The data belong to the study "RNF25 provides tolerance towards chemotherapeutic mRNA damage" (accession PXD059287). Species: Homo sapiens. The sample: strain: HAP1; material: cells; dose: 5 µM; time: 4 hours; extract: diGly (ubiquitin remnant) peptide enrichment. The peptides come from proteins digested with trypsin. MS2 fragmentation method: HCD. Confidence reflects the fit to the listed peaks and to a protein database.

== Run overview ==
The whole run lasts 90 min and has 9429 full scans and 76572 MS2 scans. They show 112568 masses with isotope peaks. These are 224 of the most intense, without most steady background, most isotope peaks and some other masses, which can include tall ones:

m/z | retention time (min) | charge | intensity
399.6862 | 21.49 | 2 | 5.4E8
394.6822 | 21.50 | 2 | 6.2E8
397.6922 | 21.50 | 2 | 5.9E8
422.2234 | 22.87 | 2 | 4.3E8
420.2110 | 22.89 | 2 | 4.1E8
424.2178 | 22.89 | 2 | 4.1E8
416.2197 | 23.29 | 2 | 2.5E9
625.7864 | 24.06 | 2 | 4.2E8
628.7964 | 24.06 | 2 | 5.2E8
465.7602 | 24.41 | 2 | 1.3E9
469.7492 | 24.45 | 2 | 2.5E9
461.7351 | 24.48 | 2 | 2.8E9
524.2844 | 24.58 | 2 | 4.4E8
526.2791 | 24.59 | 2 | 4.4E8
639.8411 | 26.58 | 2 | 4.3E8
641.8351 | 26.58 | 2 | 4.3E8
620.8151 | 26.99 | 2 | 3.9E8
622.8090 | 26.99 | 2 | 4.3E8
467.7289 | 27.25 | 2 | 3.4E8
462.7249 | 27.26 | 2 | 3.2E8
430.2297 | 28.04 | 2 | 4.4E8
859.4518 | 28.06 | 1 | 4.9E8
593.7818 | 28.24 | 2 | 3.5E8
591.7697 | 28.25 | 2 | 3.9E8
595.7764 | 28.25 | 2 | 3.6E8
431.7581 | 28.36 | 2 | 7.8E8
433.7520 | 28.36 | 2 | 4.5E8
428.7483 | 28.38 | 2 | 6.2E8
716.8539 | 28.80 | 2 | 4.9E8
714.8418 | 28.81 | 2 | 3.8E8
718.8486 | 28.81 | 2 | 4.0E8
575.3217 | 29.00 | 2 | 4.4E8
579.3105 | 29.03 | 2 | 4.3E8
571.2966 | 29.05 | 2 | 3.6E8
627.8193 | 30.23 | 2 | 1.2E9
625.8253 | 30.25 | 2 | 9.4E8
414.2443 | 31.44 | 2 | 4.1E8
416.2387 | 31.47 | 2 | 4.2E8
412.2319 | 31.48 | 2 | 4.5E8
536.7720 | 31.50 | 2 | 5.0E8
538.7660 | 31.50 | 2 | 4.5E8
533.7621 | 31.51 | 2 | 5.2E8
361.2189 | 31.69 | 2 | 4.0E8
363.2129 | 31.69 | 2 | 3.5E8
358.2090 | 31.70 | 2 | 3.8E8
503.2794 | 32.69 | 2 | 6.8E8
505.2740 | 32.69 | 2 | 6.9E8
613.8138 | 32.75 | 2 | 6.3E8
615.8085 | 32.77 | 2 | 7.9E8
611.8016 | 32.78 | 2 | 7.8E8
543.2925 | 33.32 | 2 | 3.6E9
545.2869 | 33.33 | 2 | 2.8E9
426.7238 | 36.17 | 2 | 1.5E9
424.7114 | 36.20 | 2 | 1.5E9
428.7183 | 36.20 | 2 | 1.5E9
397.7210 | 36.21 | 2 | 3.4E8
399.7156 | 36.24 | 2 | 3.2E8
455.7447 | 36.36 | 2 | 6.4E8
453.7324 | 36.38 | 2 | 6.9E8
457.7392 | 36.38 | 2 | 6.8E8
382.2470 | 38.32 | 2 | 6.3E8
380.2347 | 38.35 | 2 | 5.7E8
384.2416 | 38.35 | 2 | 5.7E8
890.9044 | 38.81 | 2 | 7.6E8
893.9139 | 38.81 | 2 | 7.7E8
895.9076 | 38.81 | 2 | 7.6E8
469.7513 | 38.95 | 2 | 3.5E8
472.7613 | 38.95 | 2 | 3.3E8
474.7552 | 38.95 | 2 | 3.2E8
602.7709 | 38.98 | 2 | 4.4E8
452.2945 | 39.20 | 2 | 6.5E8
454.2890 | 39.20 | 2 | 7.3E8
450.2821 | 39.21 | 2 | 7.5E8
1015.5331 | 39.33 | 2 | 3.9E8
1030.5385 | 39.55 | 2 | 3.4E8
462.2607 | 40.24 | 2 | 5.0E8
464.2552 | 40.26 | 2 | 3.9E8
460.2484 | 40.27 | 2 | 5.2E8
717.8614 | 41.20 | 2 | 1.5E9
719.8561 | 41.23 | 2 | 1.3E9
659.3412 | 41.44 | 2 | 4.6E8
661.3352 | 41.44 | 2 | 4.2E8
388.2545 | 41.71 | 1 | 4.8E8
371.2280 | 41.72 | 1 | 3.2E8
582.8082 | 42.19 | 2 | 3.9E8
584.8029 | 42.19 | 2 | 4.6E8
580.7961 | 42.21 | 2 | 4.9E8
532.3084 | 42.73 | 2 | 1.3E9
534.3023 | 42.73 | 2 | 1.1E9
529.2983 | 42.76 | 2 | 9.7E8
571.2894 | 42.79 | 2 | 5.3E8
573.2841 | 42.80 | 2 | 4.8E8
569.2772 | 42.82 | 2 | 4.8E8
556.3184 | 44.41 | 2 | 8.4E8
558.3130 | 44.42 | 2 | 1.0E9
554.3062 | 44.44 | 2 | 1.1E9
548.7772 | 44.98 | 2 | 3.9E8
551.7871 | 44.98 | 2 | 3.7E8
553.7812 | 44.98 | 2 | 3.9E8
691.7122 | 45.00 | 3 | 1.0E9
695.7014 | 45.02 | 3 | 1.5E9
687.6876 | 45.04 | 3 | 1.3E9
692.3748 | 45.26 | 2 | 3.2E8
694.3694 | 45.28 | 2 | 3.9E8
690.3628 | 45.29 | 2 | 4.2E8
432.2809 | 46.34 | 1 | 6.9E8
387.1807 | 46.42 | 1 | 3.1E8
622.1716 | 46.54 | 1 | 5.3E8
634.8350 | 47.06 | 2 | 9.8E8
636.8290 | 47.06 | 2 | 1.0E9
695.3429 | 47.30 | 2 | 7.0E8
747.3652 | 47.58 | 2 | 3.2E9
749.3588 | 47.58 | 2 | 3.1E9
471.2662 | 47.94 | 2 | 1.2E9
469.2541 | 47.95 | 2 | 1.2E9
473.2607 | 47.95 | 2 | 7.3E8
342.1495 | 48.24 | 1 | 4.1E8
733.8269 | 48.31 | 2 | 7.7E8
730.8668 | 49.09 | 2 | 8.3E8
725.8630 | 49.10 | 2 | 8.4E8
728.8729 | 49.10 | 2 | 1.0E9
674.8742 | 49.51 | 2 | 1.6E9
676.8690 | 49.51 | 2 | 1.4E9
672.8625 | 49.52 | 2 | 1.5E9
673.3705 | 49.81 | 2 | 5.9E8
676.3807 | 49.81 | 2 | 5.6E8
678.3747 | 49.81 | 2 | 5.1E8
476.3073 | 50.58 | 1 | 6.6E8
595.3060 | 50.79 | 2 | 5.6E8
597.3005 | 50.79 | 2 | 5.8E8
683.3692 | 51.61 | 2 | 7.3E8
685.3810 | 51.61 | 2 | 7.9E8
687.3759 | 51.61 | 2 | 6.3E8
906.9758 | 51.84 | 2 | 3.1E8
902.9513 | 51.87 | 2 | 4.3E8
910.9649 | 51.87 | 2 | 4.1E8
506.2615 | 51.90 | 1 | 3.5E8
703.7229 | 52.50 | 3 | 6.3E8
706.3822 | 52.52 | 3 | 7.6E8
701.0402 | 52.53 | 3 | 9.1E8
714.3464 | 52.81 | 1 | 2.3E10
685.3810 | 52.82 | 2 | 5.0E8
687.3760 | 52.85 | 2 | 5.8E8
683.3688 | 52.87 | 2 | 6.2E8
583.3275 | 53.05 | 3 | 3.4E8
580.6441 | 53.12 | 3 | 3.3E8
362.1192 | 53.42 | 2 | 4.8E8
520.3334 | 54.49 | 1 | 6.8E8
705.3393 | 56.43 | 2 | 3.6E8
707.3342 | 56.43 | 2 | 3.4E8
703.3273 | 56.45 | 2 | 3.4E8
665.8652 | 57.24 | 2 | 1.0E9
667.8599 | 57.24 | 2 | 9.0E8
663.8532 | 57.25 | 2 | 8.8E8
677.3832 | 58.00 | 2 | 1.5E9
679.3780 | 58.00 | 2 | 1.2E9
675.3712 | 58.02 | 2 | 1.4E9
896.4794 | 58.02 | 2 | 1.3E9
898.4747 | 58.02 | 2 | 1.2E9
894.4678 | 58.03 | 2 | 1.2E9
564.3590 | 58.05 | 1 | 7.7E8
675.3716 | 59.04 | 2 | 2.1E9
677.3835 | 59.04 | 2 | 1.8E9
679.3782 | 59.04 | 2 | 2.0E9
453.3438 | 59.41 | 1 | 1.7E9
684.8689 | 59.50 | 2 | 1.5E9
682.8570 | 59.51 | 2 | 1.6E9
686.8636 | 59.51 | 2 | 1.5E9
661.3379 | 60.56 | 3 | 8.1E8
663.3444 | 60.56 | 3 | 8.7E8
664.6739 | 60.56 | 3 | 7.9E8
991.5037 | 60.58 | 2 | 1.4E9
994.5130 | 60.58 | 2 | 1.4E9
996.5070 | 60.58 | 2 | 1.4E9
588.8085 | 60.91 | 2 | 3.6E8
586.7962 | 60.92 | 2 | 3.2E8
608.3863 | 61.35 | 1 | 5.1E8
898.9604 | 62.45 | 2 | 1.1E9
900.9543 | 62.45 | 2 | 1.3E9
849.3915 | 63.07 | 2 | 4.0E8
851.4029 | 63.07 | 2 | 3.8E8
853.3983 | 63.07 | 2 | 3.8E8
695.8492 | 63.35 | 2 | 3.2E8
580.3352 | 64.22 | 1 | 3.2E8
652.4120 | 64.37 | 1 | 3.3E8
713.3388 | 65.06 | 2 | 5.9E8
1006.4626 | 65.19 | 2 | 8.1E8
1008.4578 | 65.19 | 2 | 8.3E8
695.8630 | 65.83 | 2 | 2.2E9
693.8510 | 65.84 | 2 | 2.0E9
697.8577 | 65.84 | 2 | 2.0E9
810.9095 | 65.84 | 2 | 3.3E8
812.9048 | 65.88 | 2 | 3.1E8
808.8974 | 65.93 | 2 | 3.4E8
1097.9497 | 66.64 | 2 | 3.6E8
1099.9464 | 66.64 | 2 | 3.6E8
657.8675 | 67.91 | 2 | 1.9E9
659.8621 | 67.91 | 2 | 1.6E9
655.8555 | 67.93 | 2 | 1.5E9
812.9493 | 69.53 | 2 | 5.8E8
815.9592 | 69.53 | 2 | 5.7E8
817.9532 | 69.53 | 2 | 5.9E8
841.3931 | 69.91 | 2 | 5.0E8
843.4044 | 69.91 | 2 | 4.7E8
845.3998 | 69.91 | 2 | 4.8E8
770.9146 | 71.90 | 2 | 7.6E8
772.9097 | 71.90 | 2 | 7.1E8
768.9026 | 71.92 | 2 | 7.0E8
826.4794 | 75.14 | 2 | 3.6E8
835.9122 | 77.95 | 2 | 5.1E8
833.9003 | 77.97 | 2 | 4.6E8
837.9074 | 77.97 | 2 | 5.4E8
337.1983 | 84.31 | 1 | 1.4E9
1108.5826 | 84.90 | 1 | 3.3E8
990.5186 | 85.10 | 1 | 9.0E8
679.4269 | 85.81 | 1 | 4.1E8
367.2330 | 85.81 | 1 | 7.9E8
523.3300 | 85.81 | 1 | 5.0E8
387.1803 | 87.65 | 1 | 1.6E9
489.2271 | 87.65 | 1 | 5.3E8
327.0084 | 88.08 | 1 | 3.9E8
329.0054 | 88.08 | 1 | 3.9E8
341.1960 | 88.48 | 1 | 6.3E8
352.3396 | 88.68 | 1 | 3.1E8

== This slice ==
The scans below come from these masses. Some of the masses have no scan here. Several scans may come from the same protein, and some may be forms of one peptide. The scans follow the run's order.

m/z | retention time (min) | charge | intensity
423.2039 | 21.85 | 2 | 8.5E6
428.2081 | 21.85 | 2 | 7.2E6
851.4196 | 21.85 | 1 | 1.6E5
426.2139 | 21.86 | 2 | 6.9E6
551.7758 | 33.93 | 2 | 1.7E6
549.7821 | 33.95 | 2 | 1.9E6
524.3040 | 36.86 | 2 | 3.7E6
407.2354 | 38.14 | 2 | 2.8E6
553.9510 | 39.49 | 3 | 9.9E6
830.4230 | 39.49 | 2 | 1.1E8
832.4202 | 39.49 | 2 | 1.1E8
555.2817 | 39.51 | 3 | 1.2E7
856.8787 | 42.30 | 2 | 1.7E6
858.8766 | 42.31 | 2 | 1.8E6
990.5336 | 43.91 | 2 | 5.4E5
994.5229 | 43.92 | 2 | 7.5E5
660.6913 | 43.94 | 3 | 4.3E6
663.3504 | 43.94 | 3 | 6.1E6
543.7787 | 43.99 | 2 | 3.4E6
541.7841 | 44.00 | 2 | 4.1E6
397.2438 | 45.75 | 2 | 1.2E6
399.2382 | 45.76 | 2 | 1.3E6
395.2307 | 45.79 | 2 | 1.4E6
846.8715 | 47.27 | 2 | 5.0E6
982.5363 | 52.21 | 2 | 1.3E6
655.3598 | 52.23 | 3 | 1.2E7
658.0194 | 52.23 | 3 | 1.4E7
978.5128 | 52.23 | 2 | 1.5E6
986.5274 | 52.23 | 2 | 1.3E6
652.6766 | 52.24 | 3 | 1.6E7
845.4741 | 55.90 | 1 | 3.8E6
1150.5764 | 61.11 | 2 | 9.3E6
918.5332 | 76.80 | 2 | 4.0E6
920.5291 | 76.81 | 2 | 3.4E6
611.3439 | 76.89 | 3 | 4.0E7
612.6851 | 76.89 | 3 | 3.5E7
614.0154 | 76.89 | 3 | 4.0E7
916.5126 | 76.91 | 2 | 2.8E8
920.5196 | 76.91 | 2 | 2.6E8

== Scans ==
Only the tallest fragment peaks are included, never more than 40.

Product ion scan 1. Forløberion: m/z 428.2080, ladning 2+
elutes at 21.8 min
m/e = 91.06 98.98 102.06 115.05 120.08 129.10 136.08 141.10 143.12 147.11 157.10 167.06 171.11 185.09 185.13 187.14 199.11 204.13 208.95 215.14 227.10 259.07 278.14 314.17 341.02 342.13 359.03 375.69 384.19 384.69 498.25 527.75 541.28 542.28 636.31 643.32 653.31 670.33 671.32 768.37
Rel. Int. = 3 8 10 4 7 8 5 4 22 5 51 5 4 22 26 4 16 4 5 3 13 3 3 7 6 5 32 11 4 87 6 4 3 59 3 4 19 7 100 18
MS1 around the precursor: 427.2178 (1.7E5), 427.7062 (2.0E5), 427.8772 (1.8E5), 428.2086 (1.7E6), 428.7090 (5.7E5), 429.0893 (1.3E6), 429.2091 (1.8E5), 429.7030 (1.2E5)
Top candidate: SPEDLER(+10.01)
Conf.: 99%
Source protein: Glucose-6-phosphate isomerase (GPI, P06744) (or a close relative)
Peak assignments: 102.06 (imm. E), 157.10 (a2), 185.09 (b2), 185.13 (y1), 199.11 (int PE-CO), 227.10 (int PE), 314.17 (y2), 342.13 (int PED), 375.69 (y6-H2O 2+), 384.69 (y6 2+), 542.28 (y4), 653.31 (y5-H2O), 671.32 (y5)

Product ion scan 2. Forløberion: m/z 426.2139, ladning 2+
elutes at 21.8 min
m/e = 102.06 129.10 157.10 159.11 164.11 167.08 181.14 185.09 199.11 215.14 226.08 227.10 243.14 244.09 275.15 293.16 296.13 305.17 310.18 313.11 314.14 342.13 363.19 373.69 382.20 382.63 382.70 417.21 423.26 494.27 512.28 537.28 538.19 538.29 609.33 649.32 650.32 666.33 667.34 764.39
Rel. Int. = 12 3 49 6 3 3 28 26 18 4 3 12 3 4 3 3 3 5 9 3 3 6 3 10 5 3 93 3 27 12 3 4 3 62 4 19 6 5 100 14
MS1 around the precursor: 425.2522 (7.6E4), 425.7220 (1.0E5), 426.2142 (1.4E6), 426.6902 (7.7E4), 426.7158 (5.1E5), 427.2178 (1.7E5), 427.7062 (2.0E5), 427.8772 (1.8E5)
Compared with scan 1, this peptide measures about 3.99 Da lighter. Shared peaks include that scan's b2. Moved by the same mass, divided by the ion's charge: scan 1's y1 to 181.14, y2 to 310.18, y4 to 538.29, y5 to 667.34, y6 2+ to 382.70.
Top candidate: SPEDLER(+6.02)
Conf.: 99%
Source protein: Glucose-6-phosphate isomerase (GPI, P06744) (or a close relative)
Peak assignments: 102.06 (imm. E), 157.10 (a2), 164.11 (y1-NH3), 167.08 (b2-H2O), 181.14 (y1), 185.09 (b2), 199.11 (int PE-CO), 215.14 (int LE-CO), 227.10 (int PE), 243.14 (int LE), 293.16 (y2-NH3), 296.13 (b3-H2O), 310.18 (y2), 314.14 (b3), 342.13 (int PED), 373.69 (y6-H2O 2+), 382.70 (y6 2+), 417.21 (prec-H2O 2+), 423.26 (y3), 538.29 (y4), 649.32 (y5-H2O), 650.32 (y5-NH3), 667.34 (y5), 764.39 (y6)

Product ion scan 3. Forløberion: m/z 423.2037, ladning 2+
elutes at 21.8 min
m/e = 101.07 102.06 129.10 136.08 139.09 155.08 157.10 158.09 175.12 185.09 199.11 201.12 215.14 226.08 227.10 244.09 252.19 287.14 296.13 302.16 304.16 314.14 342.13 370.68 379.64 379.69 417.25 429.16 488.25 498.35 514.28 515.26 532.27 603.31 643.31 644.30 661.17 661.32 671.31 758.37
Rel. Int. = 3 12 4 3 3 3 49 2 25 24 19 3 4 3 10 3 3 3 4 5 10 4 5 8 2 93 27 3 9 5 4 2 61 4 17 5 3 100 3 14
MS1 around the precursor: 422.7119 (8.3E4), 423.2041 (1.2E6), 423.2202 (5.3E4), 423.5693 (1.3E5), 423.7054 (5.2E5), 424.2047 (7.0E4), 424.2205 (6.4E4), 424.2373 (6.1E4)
Against scan 2, the neutral mass is about 6.02 Da lighter. Recurring here: scan 2's b2 and b3. Shifted by that mass: that scan's y1 to 175.12, y2 to 304.16, y3 to 417.25, y4 to 532.27, y5 to 661.32.
Top candidate: SPEDLER
Conf.: 99%
Source protein: Glucose-6-phosphate isomerase (GPI, P06744) (or a close relative)
Peak assignments: 102.06 (imm. E), 157.10 (a2), 158.09 (y1-NH3), 175.12 (y1), 185.09 (b2), 199.11 (int PE-CO), 227.10 (int PE), 287.14 (y2-NH3), 296.13 (b3-H2O), 304.16 (y2), 314.14 (b3), 342.13 (int PED), 370.68 (y6-H2O 2+), 379.69 (y6 2+), 417.25 (y3), 429.16 (b4), 532.27 (y4), 643.31 (y5-H2O), 661.32 (y5), 758.37 (y6)

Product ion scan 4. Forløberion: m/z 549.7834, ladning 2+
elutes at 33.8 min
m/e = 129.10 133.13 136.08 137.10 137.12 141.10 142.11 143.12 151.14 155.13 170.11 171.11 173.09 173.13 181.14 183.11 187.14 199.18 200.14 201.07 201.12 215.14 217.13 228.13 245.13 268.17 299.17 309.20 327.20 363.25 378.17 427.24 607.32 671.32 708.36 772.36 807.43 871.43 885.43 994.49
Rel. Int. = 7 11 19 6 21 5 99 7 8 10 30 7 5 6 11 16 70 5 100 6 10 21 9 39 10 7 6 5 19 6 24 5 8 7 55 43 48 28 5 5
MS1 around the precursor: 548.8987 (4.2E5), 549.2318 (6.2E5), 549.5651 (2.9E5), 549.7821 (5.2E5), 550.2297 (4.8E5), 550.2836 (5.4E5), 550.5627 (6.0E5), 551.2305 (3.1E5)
Top candidate: NLVTEDVM(+15.99)R(+6.02)
Conf.: 99%
Source protein: Glucose-6-phosphate isomerase (GPI, P06744)
Peak assignments: 181.14 (y1), 200.14 (a2), 228.13 (b2), 327.20 (b3), 363.25 (y3-CH4SO), 378.17 (y6-NH3 2+), 427.24 (y3), 607.32 (y5-CH4SO), 671.32 (y5), 708.36 (y6-CH4SO), 772.36 (y6), 807.43 (y7-CH4SO), 871.43 (y7)

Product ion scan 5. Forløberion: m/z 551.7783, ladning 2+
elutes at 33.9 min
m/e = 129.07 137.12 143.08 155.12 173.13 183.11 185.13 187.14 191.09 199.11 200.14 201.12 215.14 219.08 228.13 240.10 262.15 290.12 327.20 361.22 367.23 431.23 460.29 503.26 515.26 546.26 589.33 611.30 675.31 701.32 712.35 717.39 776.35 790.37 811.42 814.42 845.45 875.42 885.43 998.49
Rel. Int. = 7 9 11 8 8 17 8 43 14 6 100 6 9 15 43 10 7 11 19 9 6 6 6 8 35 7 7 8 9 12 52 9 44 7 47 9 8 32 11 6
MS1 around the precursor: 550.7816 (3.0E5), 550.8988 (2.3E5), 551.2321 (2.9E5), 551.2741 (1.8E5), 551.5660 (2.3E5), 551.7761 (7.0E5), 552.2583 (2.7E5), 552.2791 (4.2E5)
Relative to scan 4, the neutral mass is about 3.99 Da heavier. Recurring here: that scan's b2 and b3. Shifted by that mass: scan 4's y1 to 185.13, y3 to 431.23, y5 to 675.31, y6 to 776.35, y7 to 875.42.
Top candidate: NLVTEDVM(+15.99)R(+10.01)
Conf.: 99%
Source protein: Glucose-6-phosphate isomerase (GPI, P06744)
Peak assignments: 185.13 (y1), 200.14 (a2), 228.13 (b2), 327.20 (b3), 367.23 (y3-CH4SO), 431.23 (y3), 546.26 (y4), 611.30 (y5-CH4SO), 675.31 (y5), 712.35 (y6-CH4SO), 776.35 (y6), 811.42 (y7-CH4SO), 875.42 (y7)

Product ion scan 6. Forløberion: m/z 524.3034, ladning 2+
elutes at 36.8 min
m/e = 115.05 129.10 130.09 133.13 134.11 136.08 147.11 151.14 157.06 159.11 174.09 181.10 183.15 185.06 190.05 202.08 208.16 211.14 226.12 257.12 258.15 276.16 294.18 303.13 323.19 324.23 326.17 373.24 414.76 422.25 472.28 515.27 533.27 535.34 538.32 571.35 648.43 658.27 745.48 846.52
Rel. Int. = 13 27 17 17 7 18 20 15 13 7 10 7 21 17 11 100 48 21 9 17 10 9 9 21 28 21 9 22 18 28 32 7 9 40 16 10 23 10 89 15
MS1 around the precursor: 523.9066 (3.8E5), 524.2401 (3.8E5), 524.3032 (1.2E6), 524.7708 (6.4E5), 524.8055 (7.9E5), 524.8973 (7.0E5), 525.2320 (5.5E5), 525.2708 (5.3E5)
Top candidate: SNTPILVDGK(+4.03)
Conf.: 99%
Source protein: Glucose-6-phosphate isomerase (GPI, P06744)
Peak assignments: 133.13 (y1-H2O), 134.11 (y1-NH3), 151.14 (y1), 174.09 (a2), 183.15 (int PI-CO), 185.06 (b2-NH3), 202.08 (b2), 208.16 (y2), 211.14 (int PI), 303.13 (b3), 323.19 (y3), 324.23 (int PIL), 373.24 (y7 2+), 414.76 (y8-H2O 2+), 422.25 (y4), 472.28 (y9-NH3 2+), 535.34 (y5), 538.32 (int PILVD), 648.43 (y6), 745.48 (y7), 846.52 (y8)

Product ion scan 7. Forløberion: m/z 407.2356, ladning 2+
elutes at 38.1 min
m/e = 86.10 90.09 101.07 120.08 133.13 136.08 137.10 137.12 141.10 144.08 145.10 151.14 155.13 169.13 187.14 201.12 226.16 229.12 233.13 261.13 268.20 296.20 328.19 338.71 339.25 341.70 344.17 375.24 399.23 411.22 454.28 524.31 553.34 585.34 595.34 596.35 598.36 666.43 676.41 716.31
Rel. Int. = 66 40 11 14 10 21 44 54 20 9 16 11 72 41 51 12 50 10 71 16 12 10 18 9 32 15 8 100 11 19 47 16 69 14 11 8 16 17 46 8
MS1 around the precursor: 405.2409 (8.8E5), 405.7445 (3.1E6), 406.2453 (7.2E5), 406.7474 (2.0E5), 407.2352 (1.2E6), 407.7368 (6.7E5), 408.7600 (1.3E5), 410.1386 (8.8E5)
Top candidate: M(+15.99)LVDLAK(+8.01)
Conf.: 99%
Source protein: Glucose-6-phosphate isomerase (GPI, P06744)
Peak assignments: 86.10 (imm. L/I), 137.12 (y1-H2O), 155.13 (y1), 226.16 (y2), 233.13 (a2), 261.13 (b2), 296.20 (b3-CH4SO), 328.19 (int LVD), 339.25 (y3), 375.24 (prec-CH4SO 2+), 399.23 (int VDLA), 411.22 (b4-CH4SO), 454.28 (y4), 524.31 (b5-CH4SO), 553.34 (y5), 595.34 (b6-CH4SO), 666.43 (y6)

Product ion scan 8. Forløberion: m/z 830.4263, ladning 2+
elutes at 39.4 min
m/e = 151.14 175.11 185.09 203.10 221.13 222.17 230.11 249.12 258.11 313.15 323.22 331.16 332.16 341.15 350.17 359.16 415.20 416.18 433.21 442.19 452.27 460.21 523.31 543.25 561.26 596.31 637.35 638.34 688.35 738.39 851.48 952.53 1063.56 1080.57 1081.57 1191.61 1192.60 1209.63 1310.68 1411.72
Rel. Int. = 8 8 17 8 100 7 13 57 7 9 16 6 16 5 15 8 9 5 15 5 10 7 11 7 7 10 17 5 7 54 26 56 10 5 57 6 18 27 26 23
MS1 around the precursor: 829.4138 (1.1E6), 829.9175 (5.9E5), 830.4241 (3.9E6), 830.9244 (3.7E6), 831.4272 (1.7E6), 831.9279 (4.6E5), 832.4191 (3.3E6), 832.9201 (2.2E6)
Top candidate: TFTTQETITNAETAK(+4.03)
Conf.: 99%
Source protein: Glucose-6-phosphate isomerase (GPI, P06744)
Peak assignments: 151.14 (y1), 175.11 (int TT-CO), 185.09 (int TT-H2O), 203.10 (int TT), 221.13 (a2), 222.17 (y2), 230.11 (int TQ), 249.12 (b2), 258.11 (int QE), 313.15 (int TTQ-H2O), 323.22 (y3), 331.16 (int TTQ), 332.16 (b3-H2O), 341.15 (int TQE-H2O), 350.17 (b3), 359.16 (int TQE), 416.18 (int TNAE), 433.21 (b4-H2O), 452.27 (y4), 460.21 (int TTQE), 523.31 (y5), 561.26 (b5-H2O), 596.31 (y11-H2O 2+), 637.35 (y6), 738.39 (y7), 851.48 (y8), 952.53 (y9), 1063.56 (y10-H2O), 1081.57 (y10), 1191.61 (y11-H2O), 1192.60 (y11-NH3), 1209.63 (y11), 1310.68 (y12), 1411.72 (y13)

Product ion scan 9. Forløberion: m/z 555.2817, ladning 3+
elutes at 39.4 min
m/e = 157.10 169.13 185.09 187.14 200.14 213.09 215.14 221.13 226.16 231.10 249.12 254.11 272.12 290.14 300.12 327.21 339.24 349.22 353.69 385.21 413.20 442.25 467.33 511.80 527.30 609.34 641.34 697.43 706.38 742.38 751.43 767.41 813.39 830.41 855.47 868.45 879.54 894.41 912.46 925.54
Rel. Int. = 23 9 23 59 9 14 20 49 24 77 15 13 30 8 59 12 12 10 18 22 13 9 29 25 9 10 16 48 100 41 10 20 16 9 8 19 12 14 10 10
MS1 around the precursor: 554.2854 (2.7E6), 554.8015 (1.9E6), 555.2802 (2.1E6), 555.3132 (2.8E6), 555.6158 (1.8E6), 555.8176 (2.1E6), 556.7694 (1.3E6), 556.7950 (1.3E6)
Against scan 8, the neutral mass is about 3.99 Da heavier. The peaks in common include that scan's b2. Moved by the same mass: scan 8's y3 to 327.21, y5 to 527.30, y6 to 641.34, y7 to 742.38, y8 to 855.47.
Top candidate: TFTTQETITNAETAK(+8.01)
Conf.: 90%
Source protein: Glucose-6-phosphate isomerase (GPI, P06744)
Peak assignments: 221.13 (a2), 249.12 (b2), 327.21 (y3), 527.30 (y5), 641.34 (y6), 742.38 (y7), 855.47 (y8)

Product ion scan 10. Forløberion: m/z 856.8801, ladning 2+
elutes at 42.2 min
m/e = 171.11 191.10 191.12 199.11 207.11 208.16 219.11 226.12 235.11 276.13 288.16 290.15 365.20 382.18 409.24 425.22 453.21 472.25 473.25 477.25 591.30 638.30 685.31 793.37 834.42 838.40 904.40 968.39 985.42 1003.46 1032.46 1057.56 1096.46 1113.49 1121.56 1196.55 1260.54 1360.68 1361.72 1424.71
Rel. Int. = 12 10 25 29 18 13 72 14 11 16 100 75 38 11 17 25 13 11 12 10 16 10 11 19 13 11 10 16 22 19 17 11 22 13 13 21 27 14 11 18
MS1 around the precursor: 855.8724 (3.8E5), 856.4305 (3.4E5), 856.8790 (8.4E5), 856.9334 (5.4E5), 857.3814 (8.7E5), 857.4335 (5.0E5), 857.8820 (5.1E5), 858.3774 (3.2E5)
Top candidate: FAAYFQQGDM(+15.99)ESNGK(+4.03)
Conf.: 99%
Source protein: Glucose-6-phosphate isomerase (GPI, P06744)
Peak assignments: 191.12 (a2), 208.16 (y2), 219.11 (b2), 290.15 (b3), 382.18 (int AYF), 409.24 (y4), 425.22 (a4), 453.21 (b4), 685.31 (y6), 793.37 (y8-CH4SO), 838.40 (b7-H2O), 968.39 (y9-NH3), 985.42 (y9), 1096.46 (y10-NH3), 1113.49 (y10), 1196.55 (y11-CH4SO), 1260.54 (y11)

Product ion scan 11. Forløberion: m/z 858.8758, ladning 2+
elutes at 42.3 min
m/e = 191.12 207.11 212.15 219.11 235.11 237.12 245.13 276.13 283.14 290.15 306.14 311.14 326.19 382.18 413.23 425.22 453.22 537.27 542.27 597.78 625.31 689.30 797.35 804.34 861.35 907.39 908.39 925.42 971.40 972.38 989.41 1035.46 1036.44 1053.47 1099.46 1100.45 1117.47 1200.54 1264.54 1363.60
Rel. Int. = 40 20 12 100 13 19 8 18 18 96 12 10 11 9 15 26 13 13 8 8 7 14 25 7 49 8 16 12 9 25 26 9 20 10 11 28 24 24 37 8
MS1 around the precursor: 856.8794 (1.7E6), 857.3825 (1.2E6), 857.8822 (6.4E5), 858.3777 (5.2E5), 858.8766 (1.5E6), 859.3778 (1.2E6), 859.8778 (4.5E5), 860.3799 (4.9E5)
Relative to scan 10, this peptide measures about 3.99 Da heavier. Recurring here: scan 10's b2, b3 and b4. Moved by the same mass: scan 10's y2 to 212.15, y4 to 413.23, y6 to 689.30, y9 to 989.41, y10 to 1117.47.
Top candidate: FAAYFQQGDM(+15.99)ESNGK(+8.01)
Conf.: 99%
Source protein: Glucose-6-phosphate isomerase (GPI, P06744)
Peak assignments: 191.12 (a2), 207.11 (int AY-CO), 212.15 (y2), 219.11 (b2), 235.11 (int AY), 276.13 (int FQ), 283.14 (int YF-CO), 290.15 (b3), 306.14 (int AAY), 311.14 (int YF), 326.19 (y3), 382.18 (int AYF), 413.23 (y4), 425.22 (a4), 453.22 (b4), 542.27 (y5), 625.31 (y6-CH4SO), 689.30 (y6), 797.35 (y8-CH4SO), 861.35 (y8), 971.40 (y9-H2O), 972.38 (y9-NH3), 989.41 (y9), 1053.47 (y10-CH4SO), 1099.46 (y10-H2O), 1100.45 (y10-NH3), 1117.47 (y10), 1200.54 (y11-CH4SO), 1264.54 (y11), 1363.60 (y12-CH4SO)

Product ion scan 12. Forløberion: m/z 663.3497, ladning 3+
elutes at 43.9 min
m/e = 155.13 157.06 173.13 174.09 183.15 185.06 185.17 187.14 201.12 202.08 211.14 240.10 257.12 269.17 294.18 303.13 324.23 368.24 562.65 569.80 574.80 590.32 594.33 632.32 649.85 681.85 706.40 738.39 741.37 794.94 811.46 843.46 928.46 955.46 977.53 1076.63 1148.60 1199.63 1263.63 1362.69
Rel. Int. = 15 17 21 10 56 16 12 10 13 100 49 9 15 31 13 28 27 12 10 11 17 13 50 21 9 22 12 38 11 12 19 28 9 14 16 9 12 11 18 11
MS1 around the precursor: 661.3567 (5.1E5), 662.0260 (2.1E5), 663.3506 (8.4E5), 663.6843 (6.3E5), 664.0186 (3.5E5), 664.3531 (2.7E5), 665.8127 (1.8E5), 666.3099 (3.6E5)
Relative to scan 6, the neutral mass is about 940.44 Da heavier. Recurring here: that scan's b2 and b3. Moved by the same mass, divided by the ion's charge: that scan's y3 to 1263.63 (y11 here), y4 to 1362.69 (y12 here), y7 2+ to 843.46 (y15 2+ here).
Top candidate: SNTPILVDGK(+8.01)DVM(+15.99)PEVNK(+8.01)
Conf.: 99%
Source protein: Glucose-6-phosphate isomerase (GPI, P06744)
Peak assignments: 155.13 (y1), 174.09 (a2), 183.15 (int PI-CO), 185.06 (b2-NH3), 202.08 (b2), 211.14 (int PI), 269.17 (y2), 303.13 (b3), 324.23 (int PIL), 368.24 (y3), 562.65 (y15 3+), 574.80 (b11 2+), 594.33 (y5), 632.32 (y11 2+), 649.85 (y12-CH4SO 2+), 681.85 (y12 2+), 706.40 (y13-CH4SO 2+), 738.39 (y13 2+), 741.37 (y6), 794.94 (y14 2+), 811.46 (y15-CH4SO 2+), 843.46 (y15 2+), 955.46 (y8), 1148.60 (b11), 1199.63 (y11-CH4SO), 1263.63 (y11), 1362.69 (y12)

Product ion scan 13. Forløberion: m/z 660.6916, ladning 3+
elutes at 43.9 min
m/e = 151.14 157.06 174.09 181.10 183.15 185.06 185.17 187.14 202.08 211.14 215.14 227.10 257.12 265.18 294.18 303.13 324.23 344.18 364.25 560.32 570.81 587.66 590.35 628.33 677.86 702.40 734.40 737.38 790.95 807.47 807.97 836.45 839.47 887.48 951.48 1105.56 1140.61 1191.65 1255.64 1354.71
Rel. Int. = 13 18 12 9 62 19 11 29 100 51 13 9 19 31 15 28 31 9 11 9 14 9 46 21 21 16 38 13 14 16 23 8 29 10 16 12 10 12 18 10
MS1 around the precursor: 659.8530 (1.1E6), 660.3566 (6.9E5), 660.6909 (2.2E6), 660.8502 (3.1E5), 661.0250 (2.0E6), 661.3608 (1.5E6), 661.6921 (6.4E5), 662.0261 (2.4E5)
Compared with scan 12, the neutral mass is about 7.97 Da lighter. Shared peaks include scan 12's b2 and b3. Moved by the same mass, divided by the ion's charge: that scan's y11 to 1255.64, y11 2+ to 628.33, y12 to 1354.71, y12 2+ to 677.86, y13 2+ to 734.40.
Top candidate: SNTPILVDGK(+4.03)DVM(+15.99)PEVNK(+4.03)
Conf.: 99%
Source protein: Glucose-6-phosphate isomerase (GPI, P06744)
Peak assignments: 151.14 (y1), 174.09 (a2), 183.15 (int PI-CO), 185.06 (b2-NH3), 202.08 (b2), 211.14 (int PI), 227.10 (int PE), 265.18 (y2), 303.13 (b3), 324.23 (int PIL), 364.25 (y3), 570.81 (y10 2+), 590.35 (y5), 628.33 (y11 2+), 677.86 (y12 2+), 702.40 (y13-CH4SO 2+), 734.40 (y13 2+), 737.38 (y6), 790.95 (y14 2+), 807.47 (y15-CH4SO 2+), 807.97 (y15-CH4SO 2+ isotope), 836.45 (y7), 839.47 (y15 2+), 887.48 (y8-CH4SO), 951.48 (y8), 1140.61 (y10), 1191.65 (y11-CH4SO), 1255.64 (y11), 1354.71 (y12)

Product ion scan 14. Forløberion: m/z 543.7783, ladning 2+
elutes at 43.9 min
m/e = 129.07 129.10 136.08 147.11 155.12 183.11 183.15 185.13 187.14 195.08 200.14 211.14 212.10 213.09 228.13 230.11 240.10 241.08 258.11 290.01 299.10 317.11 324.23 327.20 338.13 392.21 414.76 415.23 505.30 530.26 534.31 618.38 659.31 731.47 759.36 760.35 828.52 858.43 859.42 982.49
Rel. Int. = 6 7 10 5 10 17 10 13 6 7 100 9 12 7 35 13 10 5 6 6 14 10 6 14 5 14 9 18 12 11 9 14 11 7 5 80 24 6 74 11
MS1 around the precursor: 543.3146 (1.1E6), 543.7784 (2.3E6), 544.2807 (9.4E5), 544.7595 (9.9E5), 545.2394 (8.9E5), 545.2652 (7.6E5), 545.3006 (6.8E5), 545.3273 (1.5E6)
Compared with scan 5, the neutral mass is about 16.00 Da lighter. The peaks in common include that scan's b2, b3 and y1. Shifted by that mass: that scan's y3 to 415.23, y4 to 530.26, y5 to 659.31, y6 to 760.35, y7 to 859.42.
Top candidate: NLVTEDVMR(+10.01)
Conf.: 99%
Source protein: Glucose-6-phosphate isomerase (GPI, P06744)
Peak assignments: 185.13 (y1), 200.14 (a2), 228.13 (b2), 327.20 (b3), 415.23 (y3), 530.26 (y4), 659.31 (y5), 760.35 (y6), 859.42 (y7)

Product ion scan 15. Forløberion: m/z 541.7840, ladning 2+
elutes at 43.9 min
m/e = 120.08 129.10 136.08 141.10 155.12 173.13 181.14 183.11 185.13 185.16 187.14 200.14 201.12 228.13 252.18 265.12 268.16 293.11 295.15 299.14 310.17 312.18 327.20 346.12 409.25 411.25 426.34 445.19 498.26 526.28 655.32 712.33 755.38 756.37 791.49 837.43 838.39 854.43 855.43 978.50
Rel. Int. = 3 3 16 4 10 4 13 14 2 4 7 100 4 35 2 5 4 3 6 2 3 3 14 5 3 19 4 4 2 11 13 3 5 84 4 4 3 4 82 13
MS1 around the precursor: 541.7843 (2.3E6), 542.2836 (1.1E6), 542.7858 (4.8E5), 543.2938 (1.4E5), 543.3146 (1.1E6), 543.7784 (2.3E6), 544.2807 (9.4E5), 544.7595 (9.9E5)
Against scan 4, this peptide measures about 16.00 Da lighter. The peaks in common include scan 4's b2, b3 and y1. Shifted by that mass: that scan's y3 to 411.25, y5 to 655.32, y6 to 756.37, y7 to 855.43.
Top candidate: NLVTEDVMR(+6.02)
Conf.: 99%
Source protein: Glucose-6-phosphate isomerase (GPI, P06744)
Peak assignments: 173.13 (int VT-CO), 181.14 (y1), 183.11 (int VT-H2O), 200.14 (a2), 201.12 (int VT), 228.13 (b2), 295.15 (y2-NH3), 310.17 (b3-NH3), 312.18 (y2), 327.20 (b3), 346.12 (int TED), 411.25 (y3), 526.28 (y4), 655.32 (y5), 756.37 (y6), 837.43 (y7-H2O), 855.43 (y7)

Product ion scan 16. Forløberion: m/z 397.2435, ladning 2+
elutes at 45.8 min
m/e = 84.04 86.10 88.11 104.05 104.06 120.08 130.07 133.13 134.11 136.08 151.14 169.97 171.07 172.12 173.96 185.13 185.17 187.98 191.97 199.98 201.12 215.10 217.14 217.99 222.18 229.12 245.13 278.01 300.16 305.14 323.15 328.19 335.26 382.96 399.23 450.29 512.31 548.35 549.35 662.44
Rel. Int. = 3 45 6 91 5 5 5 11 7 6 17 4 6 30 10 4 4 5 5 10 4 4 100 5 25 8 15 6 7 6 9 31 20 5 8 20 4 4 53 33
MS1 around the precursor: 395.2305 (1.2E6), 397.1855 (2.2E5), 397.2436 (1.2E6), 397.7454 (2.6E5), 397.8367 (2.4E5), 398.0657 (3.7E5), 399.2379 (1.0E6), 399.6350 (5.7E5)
Top candidate: MLVDLAK(+4.03)
Conf.: 99%
Source protein: Glucose-6-phosphate isomerase (GPI, P06744)
Peak assignments: 86.10 (imm. L/I), 104.05 (imm. M), 133.13 (y1-H2O), 134.11 (y1-NH3), 151.14 (y1), 185.13 (int LA), 201.12 (int DL-CO), 215.10 (int VD), 217.14 (a2), 222.18 (y2), 229.12 (int DL), 245.13 (b2), 300.16 (int DLA), 328.19 (int LVD), 335.26 (y3), 399.23 (int VDLA), 450.29 (y4), 549.35 (y5), 662.44 (y6)

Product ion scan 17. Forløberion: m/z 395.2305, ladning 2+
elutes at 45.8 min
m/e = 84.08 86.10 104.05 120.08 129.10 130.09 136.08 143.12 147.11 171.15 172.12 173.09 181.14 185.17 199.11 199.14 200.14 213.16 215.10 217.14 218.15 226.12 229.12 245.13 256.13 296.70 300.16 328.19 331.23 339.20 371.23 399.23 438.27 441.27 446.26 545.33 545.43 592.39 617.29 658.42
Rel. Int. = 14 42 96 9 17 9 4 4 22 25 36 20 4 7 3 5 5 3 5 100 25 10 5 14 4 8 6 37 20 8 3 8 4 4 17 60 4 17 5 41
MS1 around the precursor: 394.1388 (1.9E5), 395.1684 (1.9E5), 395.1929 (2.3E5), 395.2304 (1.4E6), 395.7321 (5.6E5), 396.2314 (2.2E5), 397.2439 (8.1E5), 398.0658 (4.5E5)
Against scan 16, this peptide measures about 4.03 Da lighter. Shared peaks include that scan's b2. Moved by the same mass: scan 16's y1 to 147.11, y2 to 218.15, y3 to 331.23, y4 to 446.26, y5 to 545.33.
Top candidate: MLVDLAK
Conf.: 95%
Source protein: Glucose-6-phosphate isomerase (GPI, P06744)
Peak assignments: 84.08 (imm. K-NH3), 86.10 (imm. L/I), 104.05 (imm. M), 129.10 (y1-H2O), 130.09 (y1-NH3), 147.11 (y1), 185.17 (int LV-CO), 200.14 (y2-H2O), 213.16 (int LV), 215.10 (int VD), 217.14 (a2), 218.15 (y2), 229.12 (int DL), 245.13 (b2), 300.16 (int DLA), 328.19 (int LVD), 331.23 (y3), 399.23 (int VDLA), 441.27 (int LVDL), 446.26 (y4), 545.33 (y5), 658.42 (y6)

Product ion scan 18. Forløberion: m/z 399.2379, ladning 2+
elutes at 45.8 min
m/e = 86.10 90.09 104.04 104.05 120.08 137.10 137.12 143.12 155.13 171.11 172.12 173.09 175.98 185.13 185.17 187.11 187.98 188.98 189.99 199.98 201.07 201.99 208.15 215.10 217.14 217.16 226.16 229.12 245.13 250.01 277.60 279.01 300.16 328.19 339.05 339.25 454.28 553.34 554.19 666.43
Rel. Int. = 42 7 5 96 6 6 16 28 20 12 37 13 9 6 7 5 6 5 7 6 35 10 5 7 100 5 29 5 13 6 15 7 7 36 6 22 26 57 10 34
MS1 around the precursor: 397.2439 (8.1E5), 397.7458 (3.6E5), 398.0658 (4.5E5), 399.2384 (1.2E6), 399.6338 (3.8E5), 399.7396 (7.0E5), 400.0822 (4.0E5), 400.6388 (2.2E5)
Compared with scan 17, this peptide measures about 8.01 Da heavier. Recurring here: that scan's b2. Moved by the same mass: scan 17's y1 to 155.13, y2 to 226.16, y3 to 339.25, y4 to 454.28, y5 to 553.34.
Top candidate: MLVDLAK(+8.01)
Conf.: 99%
Source protein: Glucose-6-phosphate isomerase (GPI, P06744)
Peak assignments: 86.10 (imm. L/I), 104.05 (imm. M), 137.12 (y1-H2O), 155.13 (y1), 185.13 (int LA), 187.11 (int VD-CO), 208.15 (y2-H2O), 215.10 (int VD), 217.14 (a2), 226.16 (y2), 229.12 (int DL), 245.13 (b2), 300.16 (int DLA), 328.19 (int LVD), 339.25 (y3), 454.28 (y4), 553.34 (y5), 666.43 (y6)

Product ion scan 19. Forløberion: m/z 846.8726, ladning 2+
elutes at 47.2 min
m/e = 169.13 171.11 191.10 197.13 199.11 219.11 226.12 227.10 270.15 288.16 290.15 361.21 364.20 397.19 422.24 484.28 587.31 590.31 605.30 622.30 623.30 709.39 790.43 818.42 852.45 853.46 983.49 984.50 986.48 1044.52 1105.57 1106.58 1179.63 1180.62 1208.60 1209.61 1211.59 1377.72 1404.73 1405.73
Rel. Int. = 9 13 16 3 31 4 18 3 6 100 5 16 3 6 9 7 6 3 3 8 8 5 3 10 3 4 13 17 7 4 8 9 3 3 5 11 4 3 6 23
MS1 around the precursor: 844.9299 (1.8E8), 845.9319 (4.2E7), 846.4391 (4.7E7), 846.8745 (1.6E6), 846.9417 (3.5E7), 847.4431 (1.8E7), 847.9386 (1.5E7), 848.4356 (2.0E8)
Top candidate: FAAYFQQGDMESNGK
Conf.: 60%
Source protein: Glucose-6-phosphate isomerase (GPI, P06744), if the peptide is right
Peak assignments: 219.11 (b2), 290.15 (b3)

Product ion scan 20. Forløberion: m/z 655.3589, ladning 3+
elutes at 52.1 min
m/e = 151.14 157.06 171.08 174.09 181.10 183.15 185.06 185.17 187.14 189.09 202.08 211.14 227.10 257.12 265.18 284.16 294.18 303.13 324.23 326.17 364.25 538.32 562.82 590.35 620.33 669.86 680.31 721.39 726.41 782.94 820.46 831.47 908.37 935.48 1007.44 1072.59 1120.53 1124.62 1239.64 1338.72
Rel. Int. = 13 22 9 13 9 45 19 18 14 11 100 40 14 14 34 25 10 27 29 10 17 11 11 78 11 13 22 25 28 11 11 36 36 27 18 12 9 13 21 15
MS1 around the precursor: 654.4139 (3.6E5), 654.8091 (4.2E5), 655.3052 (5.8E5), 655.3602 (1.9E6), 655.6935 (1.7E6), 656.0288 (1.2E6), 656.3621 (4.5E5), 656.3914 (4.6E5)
Relative to scan 13, this peptide measures about 16.00 Da lighter. Recurring here: scan 13's b2, b3, y1, y2, y3 and y5. Shifted by that mass, divided by the ion's charge: that scan's y6 to 721.39, y7 to 820.46, y8 to 935.48, y10 to 1124.62, y10 2+ to 562.82.
Top candidate: SNTPILVDGK(+4.03)DVMPEVNK(+4.03)
Conf.: 99%
Source protein: Glucose-6-phosphate isomerase (GPI, P06744)
Peak assignments: 151.14 (y1), 174.09 (a2), 183.15 (int PI-CO), 185.06 (b2-NH3), 202.08 (b2), 211.14 (int PI), 227.10 (int PE), 265.18 (y2), 303.13 (b3), 324.23 (int PIL), 326.17 (int PEV), 364.25 (y3), 538.32 (int PILVD), 562.82 (y10 2+), 590.35 (y5), 620.33 (y11 2+), 669.86 (y12 2+), 721.39 (y6), 726.41 (y13 2+), 782.94 (y14 2+), 820.46 (y7), 831.47 (y15 2+), 935.48 (y8), 1124.62 (y10), 1239.64 (y11), 1338.72 (y12)

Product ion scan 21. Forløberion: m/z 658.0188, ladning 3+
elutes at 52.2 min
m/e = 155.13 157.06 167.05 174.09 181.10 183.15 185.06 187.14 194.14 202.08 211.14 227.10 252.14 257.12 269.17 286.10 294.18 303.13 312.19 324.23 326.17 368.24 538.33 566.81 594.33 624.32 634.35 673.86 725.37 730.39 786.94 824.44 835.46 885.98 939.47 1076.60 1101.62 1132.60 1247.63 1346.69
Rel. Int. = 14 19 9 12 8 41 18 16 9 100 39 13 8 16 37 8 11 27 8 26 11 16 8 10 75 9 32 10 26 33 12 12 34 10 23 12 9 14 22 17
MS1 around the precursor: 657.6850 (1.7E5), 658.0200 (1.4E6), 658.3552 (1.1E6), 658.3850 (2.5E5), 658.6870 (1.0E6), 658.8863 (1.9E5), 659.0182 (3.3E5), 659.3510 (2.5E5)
Relative to scan 12, this peptide measures about 15.99 Da lighter. Shared peaks include that scan's b2, b3, y1, y2, y3 and y5. Moved by the same mass, divided by the ion's charge: scan 12's y6 to 725.37, y8 to 939.47, y11 to 1247.63, y11 2+ to 624.32, y12 to 1346.69.
Top candidate: SNTPILVDGK(+8.01)DVMPEVNK(+8.01)
Conf.: 99%
Source protein: Glucose-6-phosphate isomerase (GPI, P06744)
Peak assignments: 155.13 (y1), 174.09 (a2), 183.15 (int PI-CO), 185.06 (b2-NH3), 194.14 (int GK(+8.01)), 202.08 (b2), 211.14 (int PI), 227.10 (int PE), 252.14 (y2-NH3), 269.17 (y2), 286.10 (b3-NH3), 294.18 (int TPI-H2O), 303.13 (b3), 312.19 (int TPI), 324.23 (int PIL), 326.17 (int PEV), 368.24 (y3), 538.33 (int PILVD), 566.81 (y10 2+), 594.33 (y5), 624.32 (y11 2+), 673.86 (y12 2+), 725.37 (y6), 730.39 (y13 2+), 786.94 (y14 2+), 824.44 (y7), 835.46 (y15 2+), 885.98 (y16 2+), 939.47 (y8), 1132.60 (y10), 1247.63 (y11), 1346.69 (y12)

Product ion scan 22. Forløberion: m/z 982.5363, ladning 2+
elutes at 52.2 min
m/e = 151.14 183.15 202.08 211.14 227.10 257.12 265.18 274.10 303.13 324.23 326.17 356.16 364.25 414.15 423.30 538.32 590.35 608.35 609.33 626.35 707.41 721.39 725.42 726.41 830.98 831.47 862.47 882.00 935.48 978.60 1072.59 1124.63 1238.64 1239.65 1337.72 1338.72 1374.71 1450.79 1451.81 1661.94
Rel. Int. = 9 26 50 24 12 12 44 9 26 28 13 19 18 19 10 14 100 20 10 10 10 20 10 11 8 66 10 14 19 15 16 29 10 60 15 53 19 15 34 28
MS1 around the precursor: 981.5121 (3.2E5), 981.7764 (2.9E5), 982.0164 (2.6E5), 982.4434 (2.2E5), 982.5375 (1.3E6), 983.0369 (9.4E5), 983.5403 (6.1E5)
The same neutral mass as scan 20, at another charge and at about the same time. The peaks in common include that scan's y5, y6, y8, y10, y11, y12, y13 2+ and y15 2+.
Top candidate: SNTPILVDGK(+4.03)DVMPEVNK(+4.03)
Conf.: 99%
Source protein: Glucose-6-phosphate isomerase (GPI, P06744)
Peak assignments: 151.14 (y1), 183.15 (int PI-CO), 202.08 (b2), 211.14 (int PI), 227.10 (int PE), 265.18 (y2), 303.13 (b3), 324.23 (int PIL), 326.17 (int PEV), 364.25 (y3), 423.30 (int PILV), 538.32 (int PILVD), 590.35 (y5), 608.35 (b6-H2O), 609.33 (b6-NH3), 626.35 (b6), 707.41 (b7-H2O), 721.39 (y6), 725.42 (b7), 726.41 (y13 2+), 831.47 (y15 2+), 882.00 (y16 2+), 935.48 (y8), 1124.63 (y10), 1239.65 (y11), 1338.72 (y12), 1374.71 (b13), 1451.81 (y13), 1661.94 (y15)

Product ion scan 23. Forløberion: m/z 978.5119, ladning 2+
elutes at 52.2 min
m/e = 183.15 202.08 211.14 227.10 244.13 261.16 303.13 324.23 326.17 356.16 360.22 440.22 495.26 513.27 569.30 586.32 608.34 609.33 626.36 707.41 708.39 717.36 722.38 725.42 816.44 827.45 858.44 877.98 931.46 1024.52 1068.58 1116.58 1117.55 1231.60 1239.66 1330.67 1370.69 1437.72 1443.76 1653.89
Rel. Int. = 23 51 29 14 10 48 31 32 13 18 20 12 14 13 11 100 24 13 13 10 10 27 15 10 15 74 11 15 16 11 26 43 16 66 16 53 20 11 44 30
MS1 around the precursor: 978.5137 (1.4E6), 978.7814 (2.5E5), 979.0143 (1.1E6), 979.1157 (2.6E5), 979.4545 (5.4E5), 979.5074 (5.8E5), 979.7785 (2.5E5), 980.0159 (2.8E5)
Relative to scan 20, the neutral mass is about 8.05 Da lighter. Shared peaks include that scan's b2 and b3. Shifted by that mass, divided by the ion's charge: that scan's y10 to 1116.58, y11 to 1231.60, y12 to 1330.67, y13 2+ to 722.38, y15 2+ to 827.45.
Top candidate: SNTPILVDGKDVMPEVNK
Conf.: 99%
Source protein: Glucose-6-phosphate isomerase (GPI, P06744)
Peak assignments: 183.15 (int PI-CO), 202.08 (b2), 211.14 (int PI), 227.10 (int PE), 244.13 (y2-NH3), 261.16 (y2), 303.13 (b3), 324.23 (int PIL), 326.17 (int PEV), 360.22 (y3), 440.22 (int PEVN), 495.26 (b5-H2O), 513.27 (b5), 569.30 (y5-NH3), 586.32 (y5), 608.34 (b6-H2O), 609.33 (b6-NH3), 626.36 (b6), 707.41 (b7-H2O), 708.39 (b7-NH3), 717.36 (y6), 722.38 (y13 2+), 725.42 (b7), 816.44 (y7), 827.45 (y15 2+), 877.98 (y16 2+), 931.46 (y8), 1116.58 (y10), 1231.60 (y11), 1239.66 (b12), 1330.67 (y12), 1370.69 (b13), 1443.76 (y13), 1653.89 (y15)

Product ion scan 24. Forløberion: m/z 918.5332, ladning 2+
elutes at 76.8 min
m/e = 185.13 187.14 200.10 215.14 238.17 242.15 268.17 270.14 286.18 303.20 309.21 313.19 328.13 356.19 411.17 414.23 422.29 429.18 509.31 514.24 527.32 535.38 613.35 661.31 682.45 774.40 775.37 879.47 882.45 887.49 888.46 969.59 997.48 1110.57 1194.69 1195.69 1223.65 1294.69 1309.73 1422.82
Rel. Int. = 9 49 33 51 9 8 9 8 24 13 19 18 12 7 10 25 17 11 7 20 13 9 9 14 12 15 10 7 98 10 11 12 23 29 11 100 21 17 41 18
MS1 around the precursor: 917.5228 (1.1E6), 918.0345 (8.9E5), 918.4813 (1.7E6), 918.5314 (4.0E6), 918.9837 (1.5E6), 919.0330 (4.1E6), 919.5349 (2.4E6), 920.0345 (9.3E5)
Top candidate: TLAQLNPESSLFIIASK(+4.03)
Conf.: 90%
Source protein: Glucose-6-phosphate isomerase (GPI, P06744)
Peak assignments: 185.13 (int LA), 187.14 (a2), 200.10 (int AQ), 215.14 (b2), 238.17 (y2), 242.15 (int QL), 268.17 (b3-H2O), 286.18 (b3), 309.21 (y3), 313.19 (int LAQ), 356.19 (int QLN), 414.23 (b4), 422.29 (y4), 509.31 (b5-H2O), 527.32 (b5), 535.38 (y5), 682.45 (y6), 969.59 (y9), 1195.69 (y11), 1309.73 (y12), 1422.82 (y13)

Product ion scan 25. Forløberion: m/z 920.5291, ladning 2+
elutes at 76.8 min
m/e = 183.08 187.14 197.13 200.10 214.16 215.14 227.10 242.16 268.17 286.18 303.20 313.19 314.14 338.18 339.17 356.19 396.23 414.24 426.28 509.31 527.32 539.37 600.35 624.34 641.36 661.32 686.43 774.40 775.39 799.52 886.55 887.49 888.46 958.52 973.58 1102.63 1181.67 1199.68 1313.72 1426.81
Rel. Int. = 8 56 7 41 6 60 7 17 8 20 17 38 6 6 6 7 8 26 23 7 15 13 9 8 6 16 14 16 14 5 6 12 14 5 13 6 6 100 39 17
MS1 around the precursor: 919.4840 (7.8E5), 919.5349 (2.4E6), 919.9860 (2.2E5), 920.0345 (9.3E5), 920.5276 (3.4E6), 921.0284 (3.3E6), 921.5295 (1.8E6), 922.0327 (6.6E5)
Relative to scan 24, this peptide measures about 3.99 Da heavier. Shared peaks include that scan's b2, b3, b4 and b5. Moved by the same mass: scan 24's y2 to 242.16, y3 to 313.19, y4 to 426.28, y5 to 539.37, y6 to 686.43.
Top candidate: TLAQLNPESSLFIIASK(+8.01)
Conf.: 90%
Source protein: Glucose-6-phosphate isomerase (GPI, P06744)
Peak assignments: 187.14 (a2), 197.13 (b2-H2O), 200.10 (int AQ), 215.14 (b2), 227.10 (int PE), 242.16 (y2), 268.17 (b3-H2O), 286.18 (b3), 313.19 (y3), 314.14 (int PES), 356.19 (int QLN), 396.23 (b4-H2O), 414.24 (b4), 426.28 (y4), 509.31 (b5-H2O), 527.32 (b5), 539.37 (y5), 600.35 (y11 2+), 624.34 (b6-NH3), 641.36 (b6), 661.32 (int PESSLF), 686.43 (y6), 799.52 (y7), 886.55 (y8), 973.58 (y9), 1102.63 (y10), 1181.67 (y11-H2O), 1199.68 (y11), 1313.72 (y12), 1426.81 (y13)

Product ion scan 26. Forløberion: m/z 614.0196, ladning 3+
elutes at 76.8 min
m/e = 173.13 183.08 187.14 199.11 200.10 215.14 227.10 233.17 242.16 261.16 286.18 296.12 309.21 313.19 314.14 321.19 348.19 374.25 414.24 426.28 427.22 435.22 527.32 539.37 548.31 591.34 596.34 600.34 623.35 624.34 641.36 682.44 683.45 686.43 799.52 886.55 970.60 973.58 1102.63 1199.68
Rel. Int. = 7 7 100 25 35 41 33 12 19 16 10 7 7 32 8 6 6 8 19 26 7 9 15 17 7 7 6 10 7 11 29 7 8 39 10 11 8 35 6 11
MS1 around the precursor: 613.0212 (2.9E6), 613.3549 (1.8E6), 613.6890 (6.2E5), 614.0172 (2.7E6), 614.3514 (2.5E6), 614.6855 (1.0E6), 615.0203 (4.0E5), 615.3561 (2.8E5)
Same neutral mass as scan 25, at another charge and at about the same time. The peaks in common include scan 25's y5, y6, y7, y8, y9, y10, y11 and y11 2+.
Top candidate: TLAQLNPESSLFIIASK(+8.01)
Conf.: 99%
Source protein: Glucose-6-phosphate isomerase (GPI, P06744)
Peak assignments: 187.14 (a2), 199.11 (int PE-CO), 200.10 (int AQ), 215.14 (b2), 227.10 (int PE), 233.17 (int LF-CO), 242.16 (y2), 261.16 (int LF), 286.18 (b3), 296.12 (int PES-H2O), 313.19 (y3), 314.14 (int PES), 348.19 (int SLF), 374.25 (int LFI), 414.24 (b4), 426.28 (y4), 435.22 (int SSLF), 527.32 (b5), 539.37 (y5), 591.34 (y11-H2O 2+), 600.34 (y11 2+), 623.35 (b6-H2O), 624.34 (b6-NH3), 641.36 (b6), 686.43 (y6), 799.52 (y7), 886.55 (y8), 973.58 (y9), 1102.63 (y10), 1199.68 (y11)

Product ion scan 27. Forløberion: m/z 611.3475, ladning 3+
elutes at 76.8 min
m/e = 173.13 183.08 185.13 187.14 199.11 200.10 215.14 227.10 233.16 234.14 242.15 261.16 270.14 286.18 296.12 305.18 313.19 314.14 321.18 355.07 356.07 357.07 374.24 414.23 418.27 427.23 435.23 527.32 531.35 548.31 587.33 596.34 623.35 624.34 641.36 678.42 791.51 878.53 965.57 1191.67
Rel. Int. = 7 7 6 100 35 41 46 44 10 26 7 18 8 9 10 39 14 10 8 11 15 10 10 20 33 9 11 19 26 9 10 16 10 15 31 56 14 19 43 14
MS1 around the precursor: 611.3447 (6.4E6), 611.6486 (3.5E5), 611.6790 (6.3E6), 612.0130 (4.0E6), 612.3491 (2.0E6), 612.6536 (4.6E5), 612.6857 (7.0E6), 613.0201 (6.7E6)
Relative to scan 24, this peptide measures about 4.03 Da lighter. The peaks in common include that scan's b2, b3, b4 and b5. Moved by the same mass: that scan's y2 to 234.14, y3 to 305.18, y4 to 418.27, y5 to 531.35, y6 to 678.42.
Top candidate: TLAQLNPESSLFIIASK
Conf.: 99%
Source protein: Glucose-6-phosphate isomerase (GPI, P06744)
Peak assignments: 185.13 (int LA), 187.14 (a2), 199.11 (int PE-CO), 200.10 (int AQ), 215.14 (b2), 227.10 (int PE), 233.16 (int LF-CO), 234.14 (y2), 242.15 (int QL), 261.16 (int LF), 286.18 (b3), 296.12 (int PES-H2O), 305.18 (y3), 313.19 (int LAQ), 314.14 (int PES), 374.24 (int LFI), 414.23 (b4), 418.27 (y4), 427.23 (int AQLN), 435.23 (int SSLF), 527.32 (b5), 531.35 (y5), 587.33 (y11-H2O 2+), 596.34 (y11 2+), 623.35 (b6-H2O), 624.34 (b6-NH3), 641.36 (b6), 678.42 (y6), 791.51 (y7), 878.53 (y8), 965.57 (y9), 1191.67 (y11)

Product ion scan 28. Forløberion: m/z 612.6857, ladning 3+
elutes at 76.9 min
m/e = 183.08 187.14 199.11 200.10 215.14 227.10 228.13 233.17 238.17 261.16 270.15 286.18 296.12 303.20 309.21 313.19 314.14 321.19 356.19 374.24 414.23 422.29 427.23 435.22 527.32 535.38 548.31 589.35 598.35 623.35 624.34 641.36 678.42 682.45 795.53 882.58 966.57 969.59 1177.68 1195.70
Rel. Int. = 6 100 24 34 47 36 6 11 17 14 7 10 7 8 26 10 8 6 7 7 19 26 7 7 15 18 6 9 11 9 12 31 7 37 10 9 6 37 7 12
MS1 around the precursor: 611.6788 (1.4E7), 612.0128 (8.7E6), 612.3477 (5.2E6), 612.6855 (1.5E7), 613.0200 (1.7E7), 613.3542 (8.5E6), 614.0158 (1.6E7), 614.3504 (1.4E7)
The same neutral mass as scan 24, in a different charge state and at about the same time. Recurring here: that scan's b5, y2, y3, y4, y5, y6, y9 and y11.
Top candidate: TLAQLNPESSLFIIASK(+4.03)
Conf.: 99%
Source protein: Glucose-6-phosphate isomerase (GPI, P06744)
Peak assignments: 187.14 (a2), 199.11 (int PE-CO), 200.10 (int AQ), 215.14 (b2), 227.10 (int PE), 228.13 (int LN), 233.17 (int LF-CO), 238.17 (y2), 261.16 (int LF), 286.18 (b3), 296.12 (int PES-H2O), 309.21 (y3), 313.19 (int LAQ), 314.14 (int PES), 356.19 (int QLN), 374.24 (int LFI), 414.23 (b4), 422.29 (y4), 427.23 (int AQLN), 527.32 (b5), 535.38 (y5), 589.35 (y11-H2O 2+), 598.35 (y11 2+), 623.35 (b6-H2O), 624.34 (b6-NH3), 641.36 (b6), 682.45 (y6), 795.53 (y7), 969.59 (y9), 1177.68 (y11-H2O), 1195.70 (y11)

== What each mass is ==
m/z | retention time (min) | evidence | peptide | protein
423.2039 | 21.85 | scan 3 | SPEDLER | GPI (or a close relative)
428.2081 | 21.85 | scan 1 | SPEDLER(+10.01) | GPI (or a close relative)
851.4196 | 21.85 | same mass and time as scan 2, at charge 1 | SPEDLER(+6.02) | GPI (or a close relative)
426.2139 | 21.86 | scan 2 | SPEDLER(+6.02) | GPI (or a close relative)
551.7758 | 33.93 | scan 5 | NLVTEDVM(+15.99)R(+10.01) | GPI
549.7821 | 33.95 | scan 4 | NLVTEDVM(+15.99)R(+6.02) | GPI
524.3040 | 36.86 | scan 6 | SNTPILVDGK(+4.03) | GPI
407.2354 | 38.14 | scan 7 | M(+15.99)LVDLAK(+8.01) | GPI
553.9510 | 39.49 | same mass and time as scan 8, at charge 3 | TFTTQETITNAETAK(+4.03) | GPI
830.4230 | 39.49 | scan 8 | TFTTQETITNAETAK(+4.03) | GPI
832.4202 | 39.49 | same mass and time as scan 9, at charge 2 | TFTTQETITNAETAK(+8.01) | GPI
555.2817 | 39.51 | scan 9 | TFTTQETITNAETAK(+8.01) | GPI
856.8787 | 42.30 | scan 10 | FAAYFQQGDM(+15.99)ESNGK(+4.03) | GPI
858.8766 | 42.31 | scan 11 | FAAYFQQGDM(+15.99)ESNGK(+8.01) | GPI
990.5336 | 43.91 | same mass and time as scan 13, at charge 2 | SNTPILVDGK(+4.03)DVM(+15.99)PEVNK(+4.03) | GPI
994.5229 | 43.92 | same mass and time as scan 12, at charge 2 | SNTPILVDGK(+8.01)DVM(+15.99)PEVNK(+8.01) | GPI
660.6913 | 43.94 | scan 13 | SNTPILVDGK(+4.03)DVM(+15.99)PEVNK(+4.03) | GPI
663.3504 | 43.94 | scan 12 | SNTPILVDGK(+8.01)DVM(+15.99)PEVNK(+8.01) | GPI
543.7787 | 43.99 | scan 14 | NLVTEDVMR(+10.01) | GPI
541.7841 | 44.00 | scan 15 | NLVTEDVMR(+6.02) | GPI
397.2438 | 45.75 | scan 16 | MLVDLAK(+4.03) | GPI
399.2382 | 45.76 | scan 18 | MLVDLAK(+8.01) | GPI
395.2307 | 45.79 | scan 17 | MLVDLAK | GPI
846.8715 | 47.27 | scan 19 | FAAYFQQGDMESNGK (uncertain) | GPI, if the peptide is right
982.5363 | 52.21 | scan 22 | SNTPILVDGK(+4.03)DVMPEVNK(+4.03) | GPI
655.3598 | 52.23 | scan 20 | SNTPILVDGK(+4.03)DVMPEVNK(+4.03) | GPI
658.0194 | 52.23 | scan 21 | SNTPILVDGK(+8.01)DVMPEVNK(+8.01) | GPI
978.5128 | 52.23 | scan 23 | SNTPILVDGKDVMPEVNK | GPI
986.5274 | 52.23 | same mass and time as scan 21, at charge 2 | SNTPILVDGK(+8.01)DVMPEVNK(+8.01) | GPI
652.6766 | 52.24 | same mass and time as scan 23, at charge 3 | SNTPILVDGKDVMPEVNK | GPI
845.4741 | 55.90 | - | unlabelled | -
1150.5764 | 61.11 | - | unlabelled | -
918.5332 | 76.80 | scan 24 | TLAQLNPESSLFIIASK(+4.03) | GPI
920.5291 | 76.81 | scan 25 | TLAQLNPESSLFIIASK(+8.01) | GPI
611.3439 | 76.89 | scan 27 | TLAQLNPESSLFIIASK | GPI
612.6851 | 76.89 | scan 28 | TLAQLNPESSLFIIASK(+4.03) | GPI
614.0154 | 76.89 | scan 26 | TLAQLNPESSLFIIASK(+8.01) | GPI
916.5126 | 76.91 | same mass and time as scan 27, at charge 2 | TLAQLNPESSLFIIASK | GPI
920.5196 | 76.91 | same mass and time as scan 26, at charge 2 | TLAQLNPESSLFIIASK(+8.01) | GPI

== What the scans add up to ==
- Scans 1, 2, 3, 4, 5, 6, 7, 8, 9, 10, 11, 12, 13, 14, 15, 16, 17, 18, 20, 21, 22, 23, 24, 25, 26, 27 and 28: 8 peptides of Glucose-6-phosphate isomerase (GPI, P06744). These scans cover residues 58-73, 107-124, 195-226, 348-362 and 455-461 of its 558 residues. 1 of the peptides could also come from a close relative. Scan 19 may belong here too.